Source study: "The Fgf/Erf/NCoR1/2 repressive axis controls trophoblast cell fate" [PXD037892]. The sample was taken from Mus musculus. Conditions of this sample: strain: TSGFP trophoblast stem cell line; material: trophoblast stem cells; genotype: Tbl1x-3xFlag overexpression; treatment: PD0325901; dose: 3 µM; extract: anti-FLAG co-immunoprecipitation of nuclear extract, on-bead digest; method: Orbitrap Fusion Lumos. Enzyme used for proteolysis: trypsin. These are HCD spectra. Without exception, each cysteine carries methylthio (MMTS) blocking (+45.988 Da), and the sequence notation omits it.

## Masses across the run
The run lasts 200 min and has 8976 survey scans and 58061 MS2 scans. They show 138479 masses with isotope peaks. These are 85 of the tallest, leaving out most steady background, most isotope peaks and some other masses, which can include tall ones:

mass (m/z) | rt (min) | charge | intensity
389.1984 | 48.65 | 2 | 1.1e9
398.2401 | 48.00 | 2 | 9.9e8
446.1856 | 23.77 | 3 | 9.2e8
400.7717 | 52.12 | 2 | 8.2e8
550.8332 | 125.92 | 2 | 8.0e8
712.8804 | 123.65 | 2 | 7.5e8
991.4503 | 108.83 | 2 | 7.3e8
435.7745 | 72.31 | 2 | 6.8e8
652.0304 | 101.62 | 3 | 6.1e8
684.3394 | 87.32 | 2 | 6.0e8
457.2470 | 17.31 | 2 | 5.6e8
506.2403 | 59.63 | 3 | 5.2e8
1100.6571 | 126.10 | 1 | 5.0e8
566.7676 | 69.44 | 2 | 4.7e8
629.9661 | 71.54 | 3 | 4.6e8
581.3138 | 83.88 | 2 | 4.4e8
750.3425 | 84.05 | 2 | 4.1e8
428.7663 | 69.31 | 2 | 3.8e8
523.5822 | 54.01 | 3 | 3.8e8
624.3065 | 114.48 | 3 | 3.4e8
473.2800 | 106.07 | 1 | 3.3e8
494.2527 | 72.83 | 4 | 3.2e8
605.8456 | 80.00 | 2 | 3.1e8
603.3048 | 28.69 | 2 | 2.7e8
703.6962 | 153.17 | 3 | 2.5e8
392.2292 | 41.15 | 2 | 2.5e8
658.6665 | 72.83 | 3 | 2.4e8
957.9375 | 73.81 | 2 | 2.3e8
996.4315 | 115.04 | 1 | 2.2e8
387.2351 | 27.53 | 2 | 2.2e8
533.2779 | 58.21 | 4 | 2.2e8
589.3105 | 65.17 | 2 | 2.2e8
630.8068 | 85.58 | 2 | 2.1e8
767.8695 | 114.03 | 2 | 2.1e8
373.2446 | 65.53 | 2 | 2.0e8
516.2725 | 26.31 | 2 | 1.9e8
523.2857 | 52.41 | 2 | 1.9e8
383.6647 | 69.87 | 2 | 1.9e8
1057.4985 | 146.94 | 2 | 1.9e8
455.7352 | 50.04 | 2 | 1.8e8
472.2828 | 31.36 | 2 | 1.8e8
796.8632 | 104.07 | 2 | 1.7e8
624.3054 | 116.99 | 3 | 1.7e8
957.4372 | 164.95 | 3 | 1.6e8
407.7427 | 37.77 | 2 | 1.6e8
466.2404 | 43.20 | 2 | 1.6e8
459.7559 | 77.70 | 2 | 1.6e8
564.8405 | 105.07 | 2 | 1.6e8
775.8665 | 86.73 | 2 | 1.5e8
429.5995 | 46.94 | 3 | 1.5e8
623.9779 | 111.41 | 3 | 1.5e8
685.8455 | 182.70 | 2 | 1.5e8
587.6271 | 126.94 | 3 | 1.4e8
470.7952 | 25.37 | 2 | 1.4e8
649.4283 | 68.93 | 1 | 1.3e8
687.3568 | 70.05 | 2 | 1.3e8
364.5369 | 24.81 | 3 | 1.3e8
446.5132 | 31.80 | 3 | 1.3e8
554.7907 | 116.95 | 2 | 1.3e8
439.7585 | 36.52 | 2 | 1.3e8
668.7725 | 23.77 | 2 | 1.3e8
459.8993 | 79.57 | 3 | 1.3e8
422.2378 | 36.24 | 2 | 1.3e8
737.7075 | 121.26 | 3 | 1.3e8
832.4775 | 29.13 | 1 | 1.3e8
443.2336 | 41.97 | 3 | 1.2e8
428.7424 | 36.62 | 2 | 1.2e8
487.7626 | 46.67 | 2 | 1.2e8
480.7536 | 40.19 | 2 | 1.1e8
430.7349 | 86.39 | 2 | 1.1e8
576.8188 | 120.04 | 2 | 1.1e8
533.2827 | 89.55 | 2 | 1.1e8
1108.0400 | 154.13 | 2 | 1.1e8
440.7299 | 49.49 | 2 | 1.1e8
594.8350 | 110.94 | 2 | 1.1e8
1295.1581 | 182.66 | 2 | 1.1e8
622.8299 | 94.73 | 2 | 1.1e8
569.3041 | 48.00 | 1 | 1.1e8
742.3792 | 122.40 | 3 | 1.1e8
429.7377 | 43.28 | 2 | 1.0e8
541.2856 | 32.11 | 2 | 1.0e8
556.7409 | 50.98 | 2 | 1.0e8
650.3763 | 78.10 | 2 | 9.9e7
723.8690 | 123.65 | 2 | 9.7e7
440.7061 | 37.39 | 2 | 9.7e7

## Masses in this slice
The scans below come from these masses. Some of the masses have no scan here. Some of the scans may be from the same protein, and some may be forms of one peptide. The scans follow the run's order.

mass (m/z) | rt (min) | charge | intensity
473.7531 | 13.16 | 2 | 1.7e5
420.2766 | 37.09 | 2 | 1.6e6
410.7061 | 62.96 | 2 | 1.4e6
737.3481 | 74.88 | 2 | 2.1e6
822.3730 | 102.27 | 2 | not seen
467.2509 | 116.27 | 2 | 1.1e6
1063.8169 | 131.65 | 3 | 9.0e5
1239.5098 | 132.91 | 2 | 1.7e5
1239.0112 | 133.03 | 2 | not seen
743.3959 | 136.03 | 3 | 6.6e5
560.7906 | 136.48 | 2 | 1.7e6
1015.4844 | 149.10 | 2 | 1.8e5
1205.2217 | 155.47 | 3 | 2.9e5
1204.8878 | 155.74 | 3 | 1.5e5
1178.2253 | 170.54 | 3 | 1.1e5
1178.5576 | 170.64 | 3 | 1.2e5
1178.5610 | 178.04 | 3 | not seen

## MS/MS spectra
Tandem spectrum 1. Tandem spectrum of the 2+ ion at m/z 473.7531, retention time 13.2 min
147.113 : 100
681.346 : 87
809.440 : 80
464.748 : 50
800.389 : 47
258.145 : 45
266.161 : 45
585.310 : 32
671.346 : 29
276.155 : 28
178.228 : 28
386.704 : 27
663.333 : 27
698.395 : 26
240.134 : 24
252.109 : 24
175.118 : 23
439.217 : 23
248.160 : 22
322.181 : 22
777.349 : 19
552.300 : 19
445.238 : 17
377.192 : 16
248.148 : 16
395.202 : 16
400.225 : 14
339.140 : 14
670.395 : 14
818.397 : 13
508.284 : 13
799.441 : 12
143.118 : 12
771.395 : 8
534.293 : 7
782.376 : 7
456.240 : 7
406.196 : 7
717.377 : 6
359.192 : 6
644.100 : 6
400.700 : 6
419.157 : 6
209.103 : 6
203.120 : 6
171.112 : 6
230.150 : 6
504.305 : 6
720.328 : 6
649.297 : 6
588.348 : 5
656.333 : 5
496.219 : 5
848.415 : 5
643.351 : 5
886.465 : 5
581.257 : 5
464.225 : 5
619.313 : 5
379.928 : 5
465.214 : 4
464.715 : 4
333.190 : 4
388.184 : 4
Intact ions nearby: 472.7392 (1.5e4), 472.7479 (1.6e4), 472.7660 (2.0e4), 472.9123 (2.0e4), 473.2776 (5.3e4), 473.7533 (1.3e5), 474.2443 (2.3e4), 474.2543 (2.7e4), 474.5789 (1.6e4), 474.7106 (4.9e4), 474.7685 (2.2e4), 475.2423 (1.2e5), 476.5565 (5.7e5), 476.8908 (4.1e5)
Interpretation: HKELYEK [99%]
From: Ribosomal biogenesis protein LAS1L (Las1l, A2BE28)
Assigned peaks: y1 at 147.113, b2-H2O at 248.148, y2-H2O at 258.145, b2 at 266.161, y2 at 276.155, b3-H2O at 377.192, int. ELY-H2O at 388.184, b3 at 395.202, b6 2+ at 400.700, int. ELY at 406.196, y3 at 439.217, precursor-H2O 2+ at 464.748, b4 at 508.284, y4-H2O at 534.293, y4 at 552.300, a5 at 643.351, y5-H2O at 663.333, b5 at 671.346, y5 at 681.346, b6-H2O at 782.376, b6 at 800.389, y6 at 809.440

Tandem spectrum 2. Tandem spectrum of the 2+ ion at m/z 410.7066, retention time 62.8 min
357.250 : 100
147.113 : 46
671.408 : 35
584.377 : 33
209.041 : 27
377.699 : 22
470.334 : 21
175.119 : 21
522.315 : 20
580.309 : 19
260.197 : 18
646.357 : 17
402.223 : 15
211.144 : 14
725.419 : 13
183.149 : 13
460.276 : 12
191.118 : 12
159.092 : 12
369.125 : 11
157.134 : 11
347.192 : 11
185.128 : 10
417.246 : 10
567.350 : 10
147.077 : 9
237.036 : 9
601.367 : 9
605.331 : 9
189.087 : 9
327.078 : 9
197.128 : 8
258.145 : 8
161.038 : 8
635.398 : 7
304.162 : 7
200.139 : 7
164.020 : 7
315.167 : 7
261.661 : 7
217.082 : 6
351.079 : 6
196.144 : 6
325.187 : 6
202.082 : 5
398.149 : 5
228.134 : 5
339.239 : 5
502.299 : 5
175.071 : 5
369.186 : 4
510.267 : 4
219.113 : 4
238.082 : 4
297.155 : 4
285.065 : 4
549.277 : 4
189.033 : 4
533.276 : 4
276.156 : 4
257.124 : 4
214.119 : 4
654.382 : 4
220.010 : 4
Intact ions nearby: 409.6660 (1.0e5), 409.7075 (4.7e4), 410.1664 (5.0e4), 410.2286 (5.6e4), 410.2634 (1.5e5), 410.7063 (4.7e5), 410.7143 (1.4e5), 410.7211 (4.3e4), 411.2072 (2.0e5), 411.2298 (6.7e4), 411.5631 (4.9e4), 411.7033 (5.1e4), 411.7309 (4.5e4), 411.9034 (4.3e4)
Interpretation: CSNLPLK [99%]
From: Ribosomal biogenesis protein LAS1L (Las1l, A2BE28)
Assigned peaks: y1 at 147.113, int. LP-CO at 183.149, int. NL-CO at 200.139, int. SN at 202.082, a2 at 209.041, int. LP at 211.144, int. NL at 228.134, b2 at 237.036, y2 at 260.197, int. SNL-H2O at 297.155, int. SNL at 315.167, int. NLP at 325.187, y3-H2O at 339.239, b3 at 351.079, y3 at 357.250, y4 at 470.334, y5-NH3 at 567.350, y5 at 584.377, y6-NH3 at 654.382, y6 at 671.408

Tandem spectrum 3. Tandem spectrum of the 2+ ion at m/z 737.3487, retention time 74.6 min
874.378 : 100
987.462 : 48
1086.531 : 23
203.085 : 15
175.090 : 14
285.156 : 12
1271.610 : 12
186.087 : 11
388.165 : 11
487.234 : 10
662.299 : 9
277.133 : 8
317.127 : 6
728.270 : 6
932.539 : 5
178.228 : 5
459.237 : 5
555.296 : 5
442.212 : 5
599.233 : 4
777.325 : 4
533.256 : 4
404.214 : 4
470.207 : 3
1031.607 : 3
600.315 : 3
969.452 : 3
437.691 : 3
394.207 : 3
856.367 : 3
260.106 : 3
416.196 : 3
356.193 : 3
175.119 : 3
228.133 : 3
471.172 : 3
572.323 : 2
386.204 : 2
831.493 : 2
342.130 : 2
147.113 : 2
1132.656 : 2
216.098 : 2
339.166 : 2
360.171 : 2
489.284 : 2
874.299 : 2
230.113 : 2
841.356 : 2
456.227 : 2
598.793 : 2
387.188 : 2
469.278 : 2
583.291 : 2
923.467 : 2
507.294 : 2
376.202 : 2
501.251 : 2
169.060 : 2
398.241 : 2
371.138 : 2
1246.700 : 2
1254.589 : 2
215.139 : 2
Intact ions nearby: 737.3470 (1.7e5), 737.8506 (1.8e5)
Interpretation: AMGQVLPDEEQEK [99%]
From: Ribosomal biogenesis protein LAS1L (Las1l, A2BE28)
Assigned peaks: y1 at 147.113, a2 at 175.090, int. GQ at 186.087, b2 at 203.085, int. QV at 228.133, b3 at 260.106, int. GQV at 285.156, int. MGQ at 317.127, int. PDE at 342.130, a4 at 360.171, b4-NH3 at 371.138, y3-H2O at 386.204, y3-NH3 at 387.188, b4 at 388.165, int. GQVL at 398.241, y3 at 404.214, int. MGQV at 416.196, y7 2+ at 437.691, a5 at 459.237, b5-NH3 at 470.207, int. PDEE at 471.172, b5 at 487.234, y4 at 533.256, a6 at 572.323, b6-NH3 at 583.291, y10-H2O 2+ at 598.793, int. PDEEQ at 599.233, b6 at 600.315, y5 at 662.299, int. PDEEQE at 728.270, y6 at 777.325, y7-H2O at 856.367, y7 at 874.378, y8-H2O at 969.452, y8 at 987.462, y9 at 1086.531, y11-NH3 at 1254.589, y11 at 1271.610

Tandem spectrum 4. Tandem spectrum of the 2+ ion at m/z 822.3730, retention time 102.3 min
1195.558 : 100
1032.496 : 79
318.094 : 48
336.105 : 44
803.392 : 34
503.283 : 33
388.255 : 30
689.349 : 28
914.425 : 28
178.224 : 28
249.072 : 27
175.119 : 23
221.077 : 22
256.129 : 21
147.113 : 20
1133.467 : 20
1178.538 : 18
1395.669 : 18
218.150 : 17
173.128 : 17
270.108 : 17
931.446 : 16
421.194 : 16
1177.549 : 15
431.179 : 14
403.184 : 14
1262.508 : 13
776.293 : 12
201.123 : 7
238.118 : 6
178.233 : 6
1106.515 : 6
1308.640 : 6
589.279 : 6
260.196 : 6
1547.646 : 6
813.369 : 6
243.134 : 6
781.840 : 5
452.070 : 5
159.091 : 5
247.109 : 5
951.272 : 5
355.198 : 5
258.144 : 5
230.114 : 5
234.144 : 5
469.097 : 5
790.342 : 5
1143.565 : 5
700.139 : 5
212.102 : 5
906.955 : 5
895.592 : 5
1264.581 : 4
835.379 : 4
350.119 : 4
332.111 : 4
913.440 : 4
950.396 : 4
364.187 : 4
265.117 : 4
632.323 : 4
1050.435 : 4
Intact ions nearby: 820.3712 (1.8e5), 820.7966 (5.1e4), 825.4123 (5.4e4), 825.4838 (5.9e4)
Interpretation: VCSIYTQNGEN(deam)GLAK [99%]
From: Ribosomal biogenesis protein LAS1L (Las1l, A2BE28)
Assigned peaks: y1 at 147.113, y2-NH3 at 201.123, int. TQ-H2O at 212.102, y2 at 218.150, a2 at 221.077, int. TQ at 230.114, int. YT-H2O at 247.109, b2 at 249.072, int. YT at 265.117, b3-H2O at 318.094, int. CSI-H2O at 332.111, b3 at 336.105, int. CSI at 350.119, int. SIY at 364.187, y4 at 388.255, b4-H2O at 431.179, y5 at 503.283, y11-H2O 2+ at 589.279, y6 at 632.323, y7 at 689.349, y8 at 803.392, precursor-H2O 2+ at 813.369, y9-H2O at 913.440, y9-NH3 at 914.425, y9 at 931.446, y10 at 1032.496, y11-H2O at 1177.549, y11-NH3 at 1178.538, y11 at 1195.558, y12 at 1308.640, y13 at 1395.669

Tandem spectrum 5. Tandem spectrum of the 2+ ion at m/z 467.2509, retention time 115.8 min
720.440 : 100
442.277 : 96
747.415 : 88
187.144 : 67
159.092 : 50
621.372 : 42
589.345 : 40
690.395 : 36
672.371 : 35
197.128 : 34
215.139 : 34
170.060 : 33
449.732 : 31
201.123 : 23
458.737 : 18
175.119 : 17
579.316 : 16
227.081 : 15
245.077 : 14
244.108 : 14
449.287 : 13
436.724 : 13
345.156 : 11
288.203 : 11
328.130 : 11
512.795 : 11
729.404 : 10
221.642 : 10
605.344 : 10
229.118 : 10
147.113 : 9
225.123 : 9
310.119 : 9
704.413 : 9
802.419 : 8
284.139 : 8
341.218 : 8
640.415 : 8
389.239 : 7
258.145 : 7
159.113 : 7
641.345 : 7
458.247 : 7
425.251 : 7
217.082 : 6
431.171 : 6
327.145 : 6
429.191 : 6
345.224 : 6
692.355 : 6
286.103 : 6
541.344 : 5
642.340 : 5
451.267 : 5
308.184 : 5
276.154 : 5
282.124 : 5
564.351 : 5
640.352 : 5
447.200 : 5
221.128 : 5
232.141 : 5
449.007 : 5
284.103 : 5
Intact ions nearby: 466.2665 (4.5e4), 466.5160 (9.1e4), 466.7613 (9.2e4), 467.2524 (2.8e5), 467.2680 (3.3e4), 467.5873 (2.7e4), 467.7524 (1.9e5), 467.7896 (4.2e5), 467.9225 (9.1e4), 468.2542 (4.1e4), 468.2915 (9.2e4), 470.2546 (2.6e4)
Interpretation: WGTFPLGR [99%]
From: Ribosomal biogenesis protein LAS1L (Las1l, A2BE28)
Assigned peaks: immonium W at 159.092, y1 at 175.119, y4 2+ at 221.642, y2 at 232.141, b2 at 244.108, b3-H2O at 327.145, b3 at 345.156, y3 at 345.224, y4-NH3 at 425.251, y4 at 442.277, precursor-H2O 2+ at 458.247, precursor-NH3 2+ at 458.737, y5 at 589.345, y6 at 690.395, y7-H2O at 729.404, y7 at 747.415
Likely co-fragmented peptide: TIVGLLYR (2+, m/z 467.79): b2 at 215.139, y3 at 451.267, y4 at 564.351, y5 at 621.372, y6 at 720.440

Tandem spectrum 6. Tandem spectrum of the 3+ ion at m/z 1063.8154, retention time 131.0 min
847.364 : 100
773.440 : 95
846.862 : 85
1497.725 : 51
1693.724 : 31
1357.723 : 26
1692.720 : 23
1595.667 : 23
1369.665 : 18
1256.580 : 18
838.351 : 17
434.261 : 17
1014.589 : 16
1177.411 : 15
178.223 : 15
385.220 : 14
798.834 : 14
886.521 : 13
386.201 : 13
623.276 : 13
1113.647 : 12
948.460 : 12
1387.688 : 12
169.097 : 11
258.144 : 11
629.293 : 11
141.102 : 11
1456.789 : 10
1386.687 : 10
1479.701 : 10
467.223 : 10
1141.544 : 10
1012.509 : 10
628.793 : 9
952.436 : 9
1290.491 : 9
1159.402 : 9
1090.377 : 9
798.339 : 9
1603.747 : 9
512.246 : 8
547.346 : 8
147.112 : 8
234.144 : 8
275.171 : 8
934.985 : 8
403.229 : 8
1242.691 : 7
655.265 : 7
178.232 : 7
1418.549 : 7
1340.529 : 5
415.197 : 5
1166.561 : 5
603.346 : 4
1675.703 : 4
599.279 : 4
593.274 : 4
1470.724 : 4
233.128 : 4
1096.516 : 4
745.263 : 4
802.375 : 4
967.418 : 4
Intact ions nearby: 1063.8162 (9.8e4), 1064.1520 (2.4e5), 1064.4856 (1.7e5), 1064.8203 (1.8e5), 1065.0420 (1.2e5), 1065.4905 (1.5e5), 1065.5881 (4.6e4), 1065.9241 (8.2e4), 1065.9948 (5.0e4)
Interpretation: APYTLDTLHEDLQPPGTNCESEESIQQK [90%]
From: Ribosomal biogenesis protein LAS1L (Las1l, A2BE28)
Assigned peaks: a2 at 141.102, y1 at 147.112, b2 at 169.097, y2-NH3 at 258.144, y2 at 275.171, y3-H2O at 385.220, y3-NH3 at 386.201, y3 at 403.229, b4-H2O at 415.197, int. DTLH at 467.223, y5 at 603.346, b11 2+ at 628.793, b11 2+ 13C at 629.293, y14 2+ at 798.339, y14 2+ 13C at 798.834, y15-NH3 2+ at 838.351, y15 2+ at 846.862, y15 2+ 13C at 847.364, y8 at 948.460, b9 at 1012.509, b10 at 1141.544, b11 at 1256.580, b12 at 1369.665, b13-H2O at 1479.701, b13 at 1497.725, y14 at 1595.667, y15-NH3 at 1675.703, y15 at 1692.720, y15 13C at 1693.724

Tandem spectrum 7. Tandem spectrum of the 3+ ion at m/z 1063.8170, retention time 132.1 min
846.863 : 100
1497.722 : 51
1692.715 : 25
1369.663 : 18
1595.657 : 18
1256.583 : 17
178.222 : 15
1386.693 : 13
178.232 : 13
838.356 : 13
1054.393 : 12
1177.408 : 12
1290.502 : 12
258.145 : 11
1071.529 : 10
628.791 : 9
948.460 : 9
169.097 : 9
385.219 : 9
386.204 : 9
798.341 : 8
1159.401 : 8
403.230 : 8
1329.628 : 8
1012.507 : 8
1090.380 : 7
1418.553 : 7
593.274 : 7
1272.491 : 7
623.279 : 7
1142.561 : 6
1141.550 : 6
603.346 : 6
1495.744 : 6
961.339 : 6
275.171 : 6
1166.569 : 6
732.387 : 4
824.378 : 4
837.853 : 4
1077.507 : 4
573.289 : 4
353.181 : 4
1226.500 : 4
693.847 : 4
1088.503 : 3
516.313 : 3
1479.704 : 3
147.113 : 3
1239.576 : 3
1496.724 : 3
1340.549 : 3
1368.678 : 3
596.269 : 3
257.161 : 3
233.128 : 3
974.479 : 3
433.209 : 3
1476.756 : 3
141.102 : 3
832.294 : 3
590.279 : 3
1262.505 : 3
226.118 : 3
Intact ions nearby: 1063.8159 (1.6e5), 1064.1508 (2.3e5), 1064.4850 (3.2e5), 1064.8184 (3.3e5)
The same precursor as scan 6. Shared peaks include that scan's y2, y3, y5, y8, y14, y14 2+, y15 and y15 2+.
Interpretation: APYTLDTLHEDLQPPGTNCESEESIQQK [99%]
From: Ribosomal biogenesis protein LAS1L (Las1l, A2BE28)
Assigned peaks: a2 at 141.102, y1 at 147.113, b2 at 169.097, int. QP at 226.118, y2-H2O at 257.161, y2-NH3 at 258.145, y2 at 275.171, int. PPGT at 353.181, y3-H2O at 385.219, y3-NH3 at 386.204, y3 at 403.230, b4 at 433.209, y4 at 516.313, int. PYTLD at 590.279, y5 at 603.346, b11 2+ at 628.791, y6 at 732.387, y14 2+ at 798.341, y15-H2O 2+ at 837.853, y15-NH3 2+ at 838.356, y15 2+ at 846.863, y8 at 948.460, b9 at 1012.507, y9 at 1077.507, b10 at 1141.550, b10 13C at 1142.561, y10 at 1226.500, b11 at 1256.583, y11 at 1340.549, b12 at 1369.663, b13-H2O at 1479.704, b13 at 1497.722, y14 at 1595.657, y15 at 1692.715

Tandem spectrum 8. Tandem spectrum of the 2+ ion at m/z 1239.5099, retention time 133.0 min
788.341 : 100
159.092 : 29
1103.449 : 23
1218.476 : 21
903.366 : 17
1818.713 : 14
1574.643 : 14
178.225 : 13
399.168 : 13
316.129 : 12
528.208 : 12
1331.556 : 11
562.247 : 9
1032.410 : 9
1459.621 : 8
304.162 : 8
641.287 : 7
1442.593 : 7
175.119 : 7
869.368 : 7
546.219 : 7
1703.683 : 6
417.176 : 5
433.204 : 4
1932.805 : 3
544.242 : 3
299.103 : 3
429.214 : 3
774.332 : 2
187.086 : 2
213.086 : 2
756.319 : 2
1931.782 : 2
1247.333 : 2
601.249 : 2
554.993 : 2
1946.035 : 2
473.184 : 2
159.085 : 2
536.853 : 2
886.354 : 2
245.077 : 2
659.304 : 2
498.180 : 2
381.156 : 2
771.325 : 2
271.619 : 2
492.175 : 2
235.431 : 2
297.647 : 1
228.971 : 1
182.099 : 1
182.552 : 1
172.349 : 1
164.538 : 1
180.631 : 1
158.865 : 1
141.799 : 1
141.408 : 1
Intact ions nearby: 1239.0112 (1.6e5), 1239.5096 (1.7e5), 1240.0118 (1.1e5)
Interpretation: ETWELDEDQLDAEDPEEEER selected as M+1 [99%]
From: Ribosomal biogenesis protein LAS1L (Las1l, A2BE28)
Assigned peaks: immonium W at 159.092, y1 at 175.119, b2-H2O at 213.086, int. DE at 245.077, y2 at 304.162, int. WE at 316.129, b3-H2O at 399.168, b3 at 417.176, int. WEL at 429.214, y3 at 433.204, int. LDED at 473.184, b4-H2O at 528.208, y4-H2O at 544.242, b4 at 546.219, y4 at 562.247, b5-H2O at 641.287, b5 at 659.304, b6-H2O at 756.319, b6 at 774.332, y6 at 788.341, b7 at 903.366, y8 at 1032.410, y9 at 1103.449, y10 at 1218.476, y11 at 1331.556, y12-NH3 at 1442.593, y12 at 1459.621, b13 at 1574.643, y14 at 1703.683, y15 at 1818.713, y16 at 1931.782

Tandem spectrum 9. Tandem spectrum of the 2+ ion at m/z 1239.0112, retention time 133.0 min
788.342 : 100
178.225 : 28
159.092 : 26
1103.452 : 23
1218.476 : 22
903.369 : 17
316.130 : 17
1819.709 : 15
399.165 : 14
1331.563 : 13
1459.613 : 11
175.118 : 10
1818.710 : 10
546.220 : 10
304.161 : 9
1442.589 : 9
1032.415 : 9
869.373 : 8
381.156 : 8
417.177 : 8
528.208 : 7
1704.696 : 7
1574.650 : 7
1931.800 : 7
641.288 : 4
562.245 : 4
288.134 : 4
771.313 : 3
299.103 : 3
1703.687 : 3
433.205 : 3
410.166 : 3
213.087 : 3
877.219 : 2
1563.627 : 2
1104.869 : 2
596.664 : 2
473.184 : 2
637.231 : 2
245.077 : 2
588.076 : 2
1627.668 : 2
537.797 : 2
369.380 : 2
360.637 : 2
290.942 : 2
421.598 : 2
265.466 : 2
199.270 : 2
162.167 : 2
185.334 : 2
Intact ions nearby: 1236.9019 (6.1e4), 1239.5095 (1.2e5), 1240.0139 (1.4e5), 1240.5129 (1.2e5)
Interpretation: ETWELDEDQLDAEDPEEEER [99%]
From: Ribosomal biogenesis protein LAS1L (Las1l, A2BE28)
Assigned peaks: immonium W at 159.092, y1 at 175.118, b2-H2O at 213.087, int. DE at 245.077, int. TW at 288.134, y2 at 304.161, int. WE at 316.130, b3-H2O at 399.165, b3 at 417.177, y3 at 433.205, b4-H2O at 528.208, b4 at 546.220, y4 at 562.245, b5-H2O at 641.288, y6-NH3 at 771.313, y6 at 788.342, b7 at 903.369, y8 at 1032.415, y9 at 1103.452, y10 at 1218.476, y11 at 1331.563, y12-NH3 at 1442.589, y12 at 1459.613, b13 at 1574.650, y14 at 1703.687, y15 at 1818.710, y15 13C at 1819.709, y16 at 1931.800

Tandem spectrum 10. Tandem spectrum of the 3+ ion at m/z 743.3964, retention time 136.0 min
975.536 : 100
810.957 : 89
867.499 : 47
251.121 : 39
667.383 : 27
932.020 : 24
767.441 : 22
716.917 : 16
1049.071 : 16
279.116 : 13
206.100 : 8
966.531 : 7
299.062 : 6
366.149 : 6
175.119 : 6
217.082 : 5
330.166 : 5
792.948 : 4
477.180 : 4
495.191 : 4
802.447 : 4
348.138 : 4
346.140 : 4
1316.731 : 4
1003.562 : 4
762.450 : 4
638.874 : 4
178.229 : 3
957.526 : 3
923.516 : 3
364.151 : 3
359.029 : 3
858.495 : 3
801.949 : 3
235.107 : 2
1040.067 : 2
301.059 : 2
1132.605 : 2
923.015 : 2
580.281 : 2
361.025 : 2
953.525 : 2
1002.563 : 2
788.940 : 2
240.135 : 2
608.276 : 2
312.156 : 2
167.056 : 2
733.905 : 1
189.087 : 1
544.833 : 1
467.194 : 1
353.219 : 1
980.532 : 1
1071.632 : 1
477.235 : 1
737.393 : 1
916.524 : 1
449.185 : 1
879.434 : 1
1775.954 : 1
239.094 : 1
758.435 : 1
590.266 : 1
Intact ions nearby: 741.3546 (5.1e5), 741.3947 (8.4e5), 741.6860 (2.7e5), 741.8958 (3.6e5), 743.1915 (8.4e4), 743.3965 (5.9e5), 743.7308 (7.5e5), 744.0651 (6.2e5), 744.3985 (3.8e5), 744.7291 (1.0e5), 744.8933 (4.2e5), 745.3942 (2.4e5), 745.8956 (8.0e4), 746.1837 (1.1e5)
Interpretation: MFSELSTVGSTGIRPTYILR [99%]
From: Ribosomal biogenesis protein LAS1L (Las1l, A2BE28)
Assigned peaks: y1 at 175.119, int. ST at 189.087, int. SE at 217.082, int. FS at 235.107, a2 at 251.121, b2 at 279.116, int. SEL-H2O at 312.156, int. SEL at 330.166, int. FSE-H2O at 346.140, b3-H2O at 348.138, int. FSE at 364.151, b3 at 366.149, a4 at 467.194, b4-H2O at 477.180, int. FSEL at 477.235, b4 at 495.191, y9 2+ at 544.833, a5 at 580.281, b5-H2O at 590.266, b5 at 608.276, y11 2+ at 638.874, y12 2+ at 667.383, y13 2+ at 716.917, precursor-H2O 3+ at 737.393, y14-H2O 2+ at 758.435, y6 at 762.450, y14 2+ at 767.441, y15-H2O 2+ at 801.949, y15-NH3 2+ at 802.447, y15 2+ at 810.957, y16-H2O 2+ at 858.495, y16 2+ at 867.499, y17-H2O 2+ at 923.015, y17-NH3 2+ at 923.516, y17 2+ at 932.020, y18-H2O 2+ at 966.531, y18 2+ at 975.536, y19-H2O 2+ at 1040.067, y19 2+ at 1049.071, y9-NH3 at 1071.632, y12-NH3 at 1316.731

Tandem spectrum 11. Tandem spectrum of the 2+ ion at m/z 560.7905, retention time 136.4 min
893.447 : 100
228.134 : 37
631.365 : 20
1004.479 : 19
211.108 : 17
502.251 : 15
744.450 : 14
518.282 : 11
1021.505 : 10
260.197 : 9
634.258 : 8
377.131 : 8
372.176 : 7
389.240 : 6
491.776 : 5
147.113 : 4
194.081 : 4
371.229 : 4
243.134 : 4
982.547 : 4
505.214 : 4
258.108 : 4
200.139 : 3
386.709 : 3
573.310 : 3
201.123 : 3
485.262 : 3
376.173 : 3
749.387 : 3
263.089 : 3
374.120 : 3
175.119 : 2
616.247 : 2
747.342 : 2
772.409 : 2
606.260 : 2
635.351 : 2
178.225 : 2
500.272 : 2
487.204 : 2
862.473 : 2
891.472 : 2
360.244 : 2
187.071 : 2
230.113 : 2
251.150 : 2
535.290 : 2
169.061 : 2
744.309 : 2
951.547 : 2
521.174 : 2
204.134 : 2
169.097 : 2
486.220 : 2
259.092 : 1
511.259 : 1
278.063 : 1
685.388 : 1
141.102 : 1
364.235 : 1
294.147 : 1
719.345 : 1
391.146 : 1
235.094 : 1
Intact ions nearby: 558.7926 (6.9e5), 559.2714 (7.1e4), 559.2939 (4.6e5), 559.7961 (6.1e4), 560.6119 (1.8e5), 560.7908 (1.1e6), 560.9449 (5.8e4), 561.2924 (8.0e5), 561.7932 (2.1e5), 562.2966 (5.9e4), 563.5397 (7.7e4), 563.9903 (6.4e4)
Interpretation: VQCILEELK [99%]
From: Ribosomal biogenesis protein LAS1L (Las1l, A2BE28)
Assigned peaks: y1 at 147.113, a2 at 200.139, b2-NH3 at 211.108, b2 at 228.134, int. CI-CO at 235.094, int. LE at 243.134, int. EE at 259.092, y2 at 260.197, int. CI at 263.089, int. QC at 278.063, y3-H2O at 371.229, int. LEE at 372.176, int. CIL at 376.173, b3 at 377.131, y3 at 389.240, int. QCI at 391.146, int. ILEE at 485.262, y4-H2O at 500.272, y8-H2O 2+ at 502.251, int. CILE at 505.214, y8 2+ at 511.259, y4 at 518.282, y5 at 631.365, y6 at 744.450, y7 at 893.447, y8-NH3 at 1004.479, y8 at 1021.505

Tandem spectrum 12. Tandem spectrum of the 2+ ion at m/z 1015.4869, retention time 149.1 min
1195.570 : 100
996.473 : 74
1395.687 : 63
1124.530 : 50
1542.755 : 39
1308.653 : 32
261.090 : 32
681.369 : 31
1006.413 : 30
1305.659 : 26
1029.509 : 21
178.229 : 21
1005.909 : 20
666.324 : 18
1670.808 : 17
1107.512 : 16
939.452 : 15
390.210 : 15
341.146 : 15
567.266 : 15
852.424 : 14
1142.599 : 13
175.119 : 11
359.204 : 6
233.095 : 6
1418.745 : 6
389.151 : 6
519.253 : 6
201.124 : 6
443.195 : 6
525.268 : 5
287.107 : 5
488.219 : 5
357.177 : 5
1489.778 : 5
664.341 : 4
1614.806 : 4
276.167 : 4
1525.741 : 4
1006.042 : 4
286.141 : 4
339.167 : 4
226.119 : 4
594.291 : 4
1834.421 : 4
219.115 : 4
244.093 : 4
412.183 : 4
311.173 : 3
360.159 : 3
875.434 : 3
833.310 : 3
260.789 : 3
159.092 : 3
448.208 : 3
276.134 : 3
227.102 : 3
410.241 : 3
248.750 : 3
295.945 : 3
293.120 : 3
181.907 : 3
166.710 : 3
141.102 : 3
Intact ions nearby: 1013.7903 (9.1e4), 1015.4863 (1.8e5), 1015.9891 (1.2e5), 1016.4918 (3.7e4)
Interpretation: MEVGAFSLAQGSSVFENTR [99%]
From: Ribosomal biogenesis protein LAS1L (Las1l, A2BE28)
Assigned peaks: y1 at 175.119, int. SL at 201.124, int. AF at 219.115, a2 at 233.095, int. EN at 244.093, b2 at 261.090, int. GAF at 276.134, y2 at 276.167, int. EVG at 286.141, int. EVGA at 357.177, b3 at 360.159, y3 at 390.210, b5 at 488.219, y4 at 519.253, y5 at 666.324, y7 at 852.424, y8 at 939.452, y9 at 996.473, y10-NH3 at 1107.512, y10 at 1124.530, y11 at 1195.570, y12 at 1308.653, y13 at 1395.687, y14-NH3 at 1525.741, y14 at 1542.755, y16 at 1670.808

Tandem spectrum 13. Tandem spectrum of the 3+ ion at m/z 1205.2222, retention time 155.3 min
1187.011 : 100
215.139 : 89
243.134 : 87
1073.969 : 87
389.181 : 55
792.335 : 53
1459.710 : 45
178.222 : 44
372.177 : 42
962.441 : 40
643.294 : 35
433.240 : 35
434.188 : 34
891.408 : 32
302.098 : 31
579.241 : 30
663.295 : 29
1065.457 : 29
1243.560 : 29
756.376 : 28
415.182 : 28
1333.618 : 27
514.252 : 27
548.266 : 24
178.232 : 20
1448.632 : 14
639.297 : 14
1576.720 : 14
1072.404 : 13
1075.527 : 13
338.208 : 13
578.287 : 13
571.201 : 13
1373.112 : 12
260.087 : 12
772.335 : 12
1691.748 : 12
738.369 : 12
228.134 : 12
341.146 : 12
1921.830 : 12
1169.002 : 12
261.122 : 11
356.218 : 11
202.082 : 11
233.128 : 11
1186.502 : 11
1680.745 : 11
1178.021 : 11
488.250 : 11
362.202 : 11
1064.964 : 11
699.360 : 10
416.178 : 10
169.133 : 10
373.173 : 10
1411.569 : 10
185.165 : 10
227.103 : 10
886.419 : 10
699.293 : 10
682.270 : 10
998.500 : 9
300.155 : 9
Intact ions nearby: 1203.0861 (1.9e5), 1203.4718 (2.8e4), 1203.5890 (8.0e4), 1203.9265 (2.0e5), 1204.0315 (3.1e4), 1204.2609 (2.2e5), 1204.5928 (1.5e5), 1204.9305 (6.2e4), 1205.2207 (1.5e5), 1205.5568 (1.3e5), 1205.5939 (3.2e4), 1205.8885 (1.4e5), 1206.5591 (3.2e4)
Interpretation: EIIADDVLEEIPEPQDDDKDEELAVEDDANTK selected as M+1 [99%]
From: Ribosomal biogenesis protein LAS1L (Las1l, A2BE28)
Assigned peaks: a2 at 215.139, int. PE at 227.103, b2 at 243.134, int. IAD at 300.155, int. ADD at 302.098, b3-H2O at 338.208, int. PQD at 341.146, b3 at 356.218, y3 at 362.202, int. LEE at 372.177, int. KDE at 373.173, int. IADD at 415.182, y4 at 433.240, y5 at 548.266, int. PQDDD at 571.201, b6-H2O at 639.297, y6 at 663.295, int. PEPQDD at 682.270, int. PQDDDK at 699.293, b7-H2O at 738.369, b7 at 756.376, y7 at 792.335, y8 at 891.408, y9 at 962.441, b9 at 998.500, y19-H2O 2+ at 1064.964, y19-NH3 2+ at 1065.457, y19 2+ at 1073.969, y10 at 1075.527, y21-H2O 2+ at 1178.021, y21 2+ at 1187.011, y22 2+ at 1243.560, y12 at 1333.618, y13 at 1448.632, y14 at 1576.720, y15 at 1691.748, y17 at 1921.830

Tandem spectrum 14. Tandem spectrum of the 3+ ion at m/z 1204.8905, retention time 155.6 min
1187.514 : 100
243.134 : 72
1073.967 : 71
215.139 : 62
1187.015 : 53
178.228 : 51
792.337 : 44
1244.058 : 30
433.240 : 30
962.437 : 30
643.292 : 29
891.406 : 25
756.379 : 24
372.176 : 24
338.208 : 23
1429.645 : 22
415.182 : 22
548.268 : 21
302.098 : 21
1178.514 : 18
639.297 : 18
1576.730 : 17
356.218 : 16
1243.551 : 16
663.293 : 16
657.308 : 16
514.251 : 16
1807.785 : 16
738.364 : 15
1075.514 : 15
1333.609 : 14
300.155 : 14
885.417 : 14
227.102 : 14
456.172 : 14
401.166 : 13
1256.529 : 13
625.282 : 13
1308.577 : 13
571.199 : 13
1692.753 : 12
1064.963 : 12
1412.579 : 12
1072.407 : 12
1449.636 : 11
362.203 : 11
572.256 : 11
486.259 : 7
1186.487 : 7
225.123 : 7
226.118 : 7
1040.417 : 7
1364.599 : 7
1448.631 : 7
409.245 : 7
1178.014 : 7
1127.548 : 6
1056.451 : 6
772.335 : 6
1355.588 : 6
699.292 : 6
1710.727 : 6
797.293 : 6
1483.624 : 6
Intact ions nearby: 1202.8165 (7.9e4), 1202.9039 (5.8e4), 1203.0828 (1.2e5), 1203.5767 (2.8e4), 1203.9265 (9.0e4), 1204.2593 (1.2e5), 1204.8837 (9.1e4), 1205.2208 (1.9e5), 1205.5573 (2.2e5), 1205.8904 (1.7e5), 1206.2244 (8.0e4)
Interpretation: EIIADDVLEEIPEPQDDDKDEELAVEDDANTK [99%]
From: Ribosomal biogenesis protein LAS1L (Las1l, A2BE28)
Assigned peaks: a2 at 215.139, b2-H2O at 225.123, int. PQ at 226.118, int. PE at 227.102, b2 at 243.134, int. IAD at 300.155, int. ADD at 302.098, b3-H2O at 338.208, b3 at 356.218, y3 at 362.203, int. LEE at 372.176, int. ADDV at 401.166, b4-H2O at 409.245, int. IADD at 415.182, y4 at 433.240, int. PQDD at 456.172, y5 at 548.268, int. PQDDD at 571.199, b6-H2O at 639.297, b6 at 657.308, y6 at 663.293, int. PQDDDK at 699.292, b7-H2O at 738.364, b7 at 756.379, y7 at 792.337, y8 at 891.406, y9 at 962.437, y19-H2O 2+ at 1064.963, y19 2+ at 1073.967, b10 at 1127.548, y21-H2O 2+ at 1178.014, y21 2+ at 1187.015, y21 2+ 13C at 1187.514, y22 2+ at 1243.551, y22 2+ 13C at 1244.058, y12 at 1333.609, y13 at 1448.631, y13 13C at 1449.636, y14 at 1576.730

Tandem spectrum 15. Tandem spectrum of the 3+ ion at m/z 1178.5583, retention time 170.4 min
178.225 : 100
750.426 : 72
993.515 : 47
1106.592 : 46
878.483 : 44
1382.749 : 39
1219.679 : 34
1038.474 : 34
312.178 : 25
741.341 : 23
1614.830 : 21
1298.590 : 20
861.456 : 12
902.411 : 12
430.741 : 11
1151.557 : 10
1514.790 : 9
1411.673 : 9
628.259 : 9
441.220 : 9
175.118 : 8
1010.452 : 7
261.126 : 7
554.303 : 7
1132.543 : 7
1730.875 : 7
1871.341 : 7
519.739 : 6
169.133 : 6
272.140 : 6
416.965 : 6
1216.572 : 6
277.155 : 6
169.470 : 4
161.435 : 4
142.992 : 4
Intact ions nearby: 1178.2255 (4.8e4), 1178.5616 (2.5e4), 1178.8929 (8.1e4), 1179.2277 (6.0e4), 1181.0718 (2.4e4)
Interpretation: LPGQTEDPAELM(ox)LDNYDTMYLLDQPVIEHR selected as M+1 [98%]
From: Ribosomal biogenesis protein LAS1L (Las1l, A2BE28)
Assigned peaks: y1 at 175.118, int. LM(ox) at 261.126, int. YL at 277.155, y2 at 312.178, y7-H2O 2+ at 430.741, y3 at 441.220, y4 at 554.303, int. PGQTED at 628.259, b7 at 741.341, y6 at 750.426, y7-NH3 at 861.456, y7 at 878.483, y8 at 993.515, b10 at 1038.474, y9 at 1106.592, b11 at 1151.557, y10 at 1219.679, b12 at 1298.590, y11 at 1382.749, b13 at 1411.673, y13 at 1614.830

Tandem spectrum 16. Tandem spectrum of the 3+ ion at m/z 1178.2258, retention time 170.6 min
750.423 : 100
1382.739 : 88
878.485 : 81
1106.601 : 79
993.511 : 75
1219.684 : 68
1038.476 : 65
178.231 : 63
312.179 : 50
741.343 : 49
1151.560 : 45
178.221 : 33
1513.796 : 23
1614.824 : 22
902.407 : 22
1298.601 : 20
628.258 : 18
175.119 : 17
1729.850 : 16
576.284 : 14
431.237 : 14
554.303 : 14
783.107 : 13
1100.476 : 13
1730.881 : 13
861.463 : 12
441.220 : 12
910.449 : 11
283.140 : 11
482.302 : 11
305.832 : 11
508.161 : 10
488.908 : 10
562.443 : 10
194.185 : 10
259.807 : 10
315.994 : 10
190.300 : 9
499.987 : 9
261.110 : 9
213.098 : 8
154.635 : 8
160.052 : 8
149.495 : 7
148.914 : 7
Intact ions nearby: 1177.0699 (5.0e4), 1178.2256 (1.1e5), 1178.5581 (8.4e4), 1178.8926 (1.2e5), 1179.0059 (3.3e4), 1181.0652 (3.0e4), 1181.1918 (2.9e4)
Interpretation: LPGQTEDPAELM(ox)LDNYDTMYLLDQPVIEHR [98%]
From: Ribosomal biogenesis protein LAS1L (Las1l, A2BE28)
Assigned peaks: y1 at 175.119, int. PGQ at 283.140, y2 at 312.179, y7-NH3 2+ at 431.237, y3 at 441.220, y4 at 554.303, int. PGQTED at 628.258, b7 at 741.343, y6 at 750.423, y7-NH3 at 861.463, y7 at 878.485, y8 at 993.511, b10 at 1038.476, y9 at 1106.601, b11 at 1151.560, y10 at 1219.684, b12 at 1298.601, y11 at 1382.739, y12 at 1513.796, y13 at 1614.824, y14 at 1729.850

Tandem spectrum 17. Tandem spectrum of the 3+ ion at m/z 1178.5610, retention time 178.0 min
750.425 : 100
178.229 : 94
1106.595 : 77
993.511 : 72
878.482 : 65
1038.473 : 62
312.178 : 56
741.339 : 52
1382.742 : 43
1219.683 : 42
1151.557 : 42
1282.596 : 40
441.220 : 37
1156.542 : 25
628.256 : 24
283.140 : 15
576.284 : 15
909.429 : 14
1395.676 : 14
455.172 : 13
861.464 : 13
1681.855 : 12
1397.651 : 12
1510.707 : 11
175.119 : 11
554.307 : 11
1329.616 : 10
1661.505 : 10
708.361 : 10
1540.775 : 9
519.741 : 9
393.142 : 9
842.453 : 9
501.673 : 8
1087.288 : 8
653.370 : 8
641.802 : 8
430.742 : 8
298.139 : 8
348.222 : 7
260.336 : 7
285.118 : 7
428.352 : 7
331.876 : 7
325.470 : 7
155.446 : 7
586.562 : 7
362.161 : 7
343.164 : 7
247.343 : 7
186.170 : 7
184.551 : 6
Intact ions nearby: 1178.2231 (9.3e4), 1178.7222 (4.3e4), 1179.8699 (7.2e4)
Interpretation: LPGQTEDPAELMLDNYDTM(ox)YLLDQPVIEHR selected as M+1 [80%]; PLGQTEDPAELMLDNYDTM(ox)YLLDQPVIEHR selected as M+1 [15%]
From: Ribosomal biogenesis protein LAS1L (Las1l, A2BE28), if the peptide is right
Assigned peaks (best match): y1 at 175.119, int. PGQ at 283.140, int. PAE at 298.139, y2 at 312.178, int. LDN at 343.164, int. DNY at 393.142, y7-H2O 2+ at 430.742, y3 at 441.220, y4 at 554.307, int. PGQTED at 628.256, y5 at 653.370, b7 at 741.339, y6 at 750.425, y7-NH3 at 861.464, y7 at 878.482, b9 at 909.429, y8 at 993.511, b10 at 1038.473, y9 at 1106.595, b11 at 1151.557, y10 at 1219.683, b12 at 1282.596, y11 at 1382.742, b13 at 1395.676, b14 at 1510.707, y14-CH4SO at 1681.855

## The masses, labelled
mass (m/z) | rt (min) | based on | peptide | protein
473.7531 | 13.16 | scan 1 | HKELYEK | Las1l
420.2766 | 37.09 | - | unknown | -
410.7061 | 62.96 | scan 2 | CSNLPLK | Las1l
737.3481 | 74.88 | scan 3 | AMGQVLPDEEQEK | Las1l
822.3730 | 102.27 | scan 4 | VCSIYTQNGEN(deam)GLAK | Las1l
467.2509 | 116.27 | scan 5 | WGTFPLGR | Las1l
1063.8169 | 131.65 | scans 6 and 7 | APYTLDTLHEDLQPPGTNCESEESIQQK | Las1l
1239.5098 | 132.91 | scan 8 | ETWELDEDQLDAEDPEEEER selected as M+1 | Las1l
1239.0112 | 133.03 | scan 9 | ETWELDEDQLDAEDPEEEER | Las1l
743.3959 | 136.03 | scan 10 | MFSELSTVGSTGIRPTYILR | Las1l
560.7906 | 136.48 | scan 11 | VQCILEELK | Las1l
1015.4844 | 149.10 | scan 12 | MEVGAFSLAQGSSVFENTR | Las1l
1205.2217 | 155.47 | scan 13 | EIIADDVLEEIPEPQDDDKDEELAVEDDANTK selected as M+1 | Las1l
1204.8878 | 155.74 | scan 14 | EIIADDVLEEIPEPQDDDKDEELAVEDDANTK | Las1l
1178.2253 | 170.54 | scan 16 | LPGQTEDPAELM(ox)LDNYDTMYLLDQPVIEHR | Las1l
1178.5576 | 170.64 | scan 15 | LPGQTEDPAELM(ox)LDNYDTMYLLDQPVIEHR selected as M+1 | Las1l
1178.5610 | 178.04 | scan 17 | LPGQTEDPAELMLDNYDTM(ox)YLLDQPVIEHR selected as M+1 (uncertain) | Las1l, if the peptide is right

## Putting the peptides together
- Scans 1, 2, 3, 4, 5, 6, 7, 8, 9, 10, 11, 12, 13, 14, 15 and 16: 12 peptides of Ribosomal biogenesis protein LAS1L (Las1l, A2BE28). These scans cover residues 118-124, 180-231, 246-252, 288-296, 386-405, 471-483, 487-501, 514-541, 647-665 and 688-725 of its 776 residues. Scan 17 may belong here too.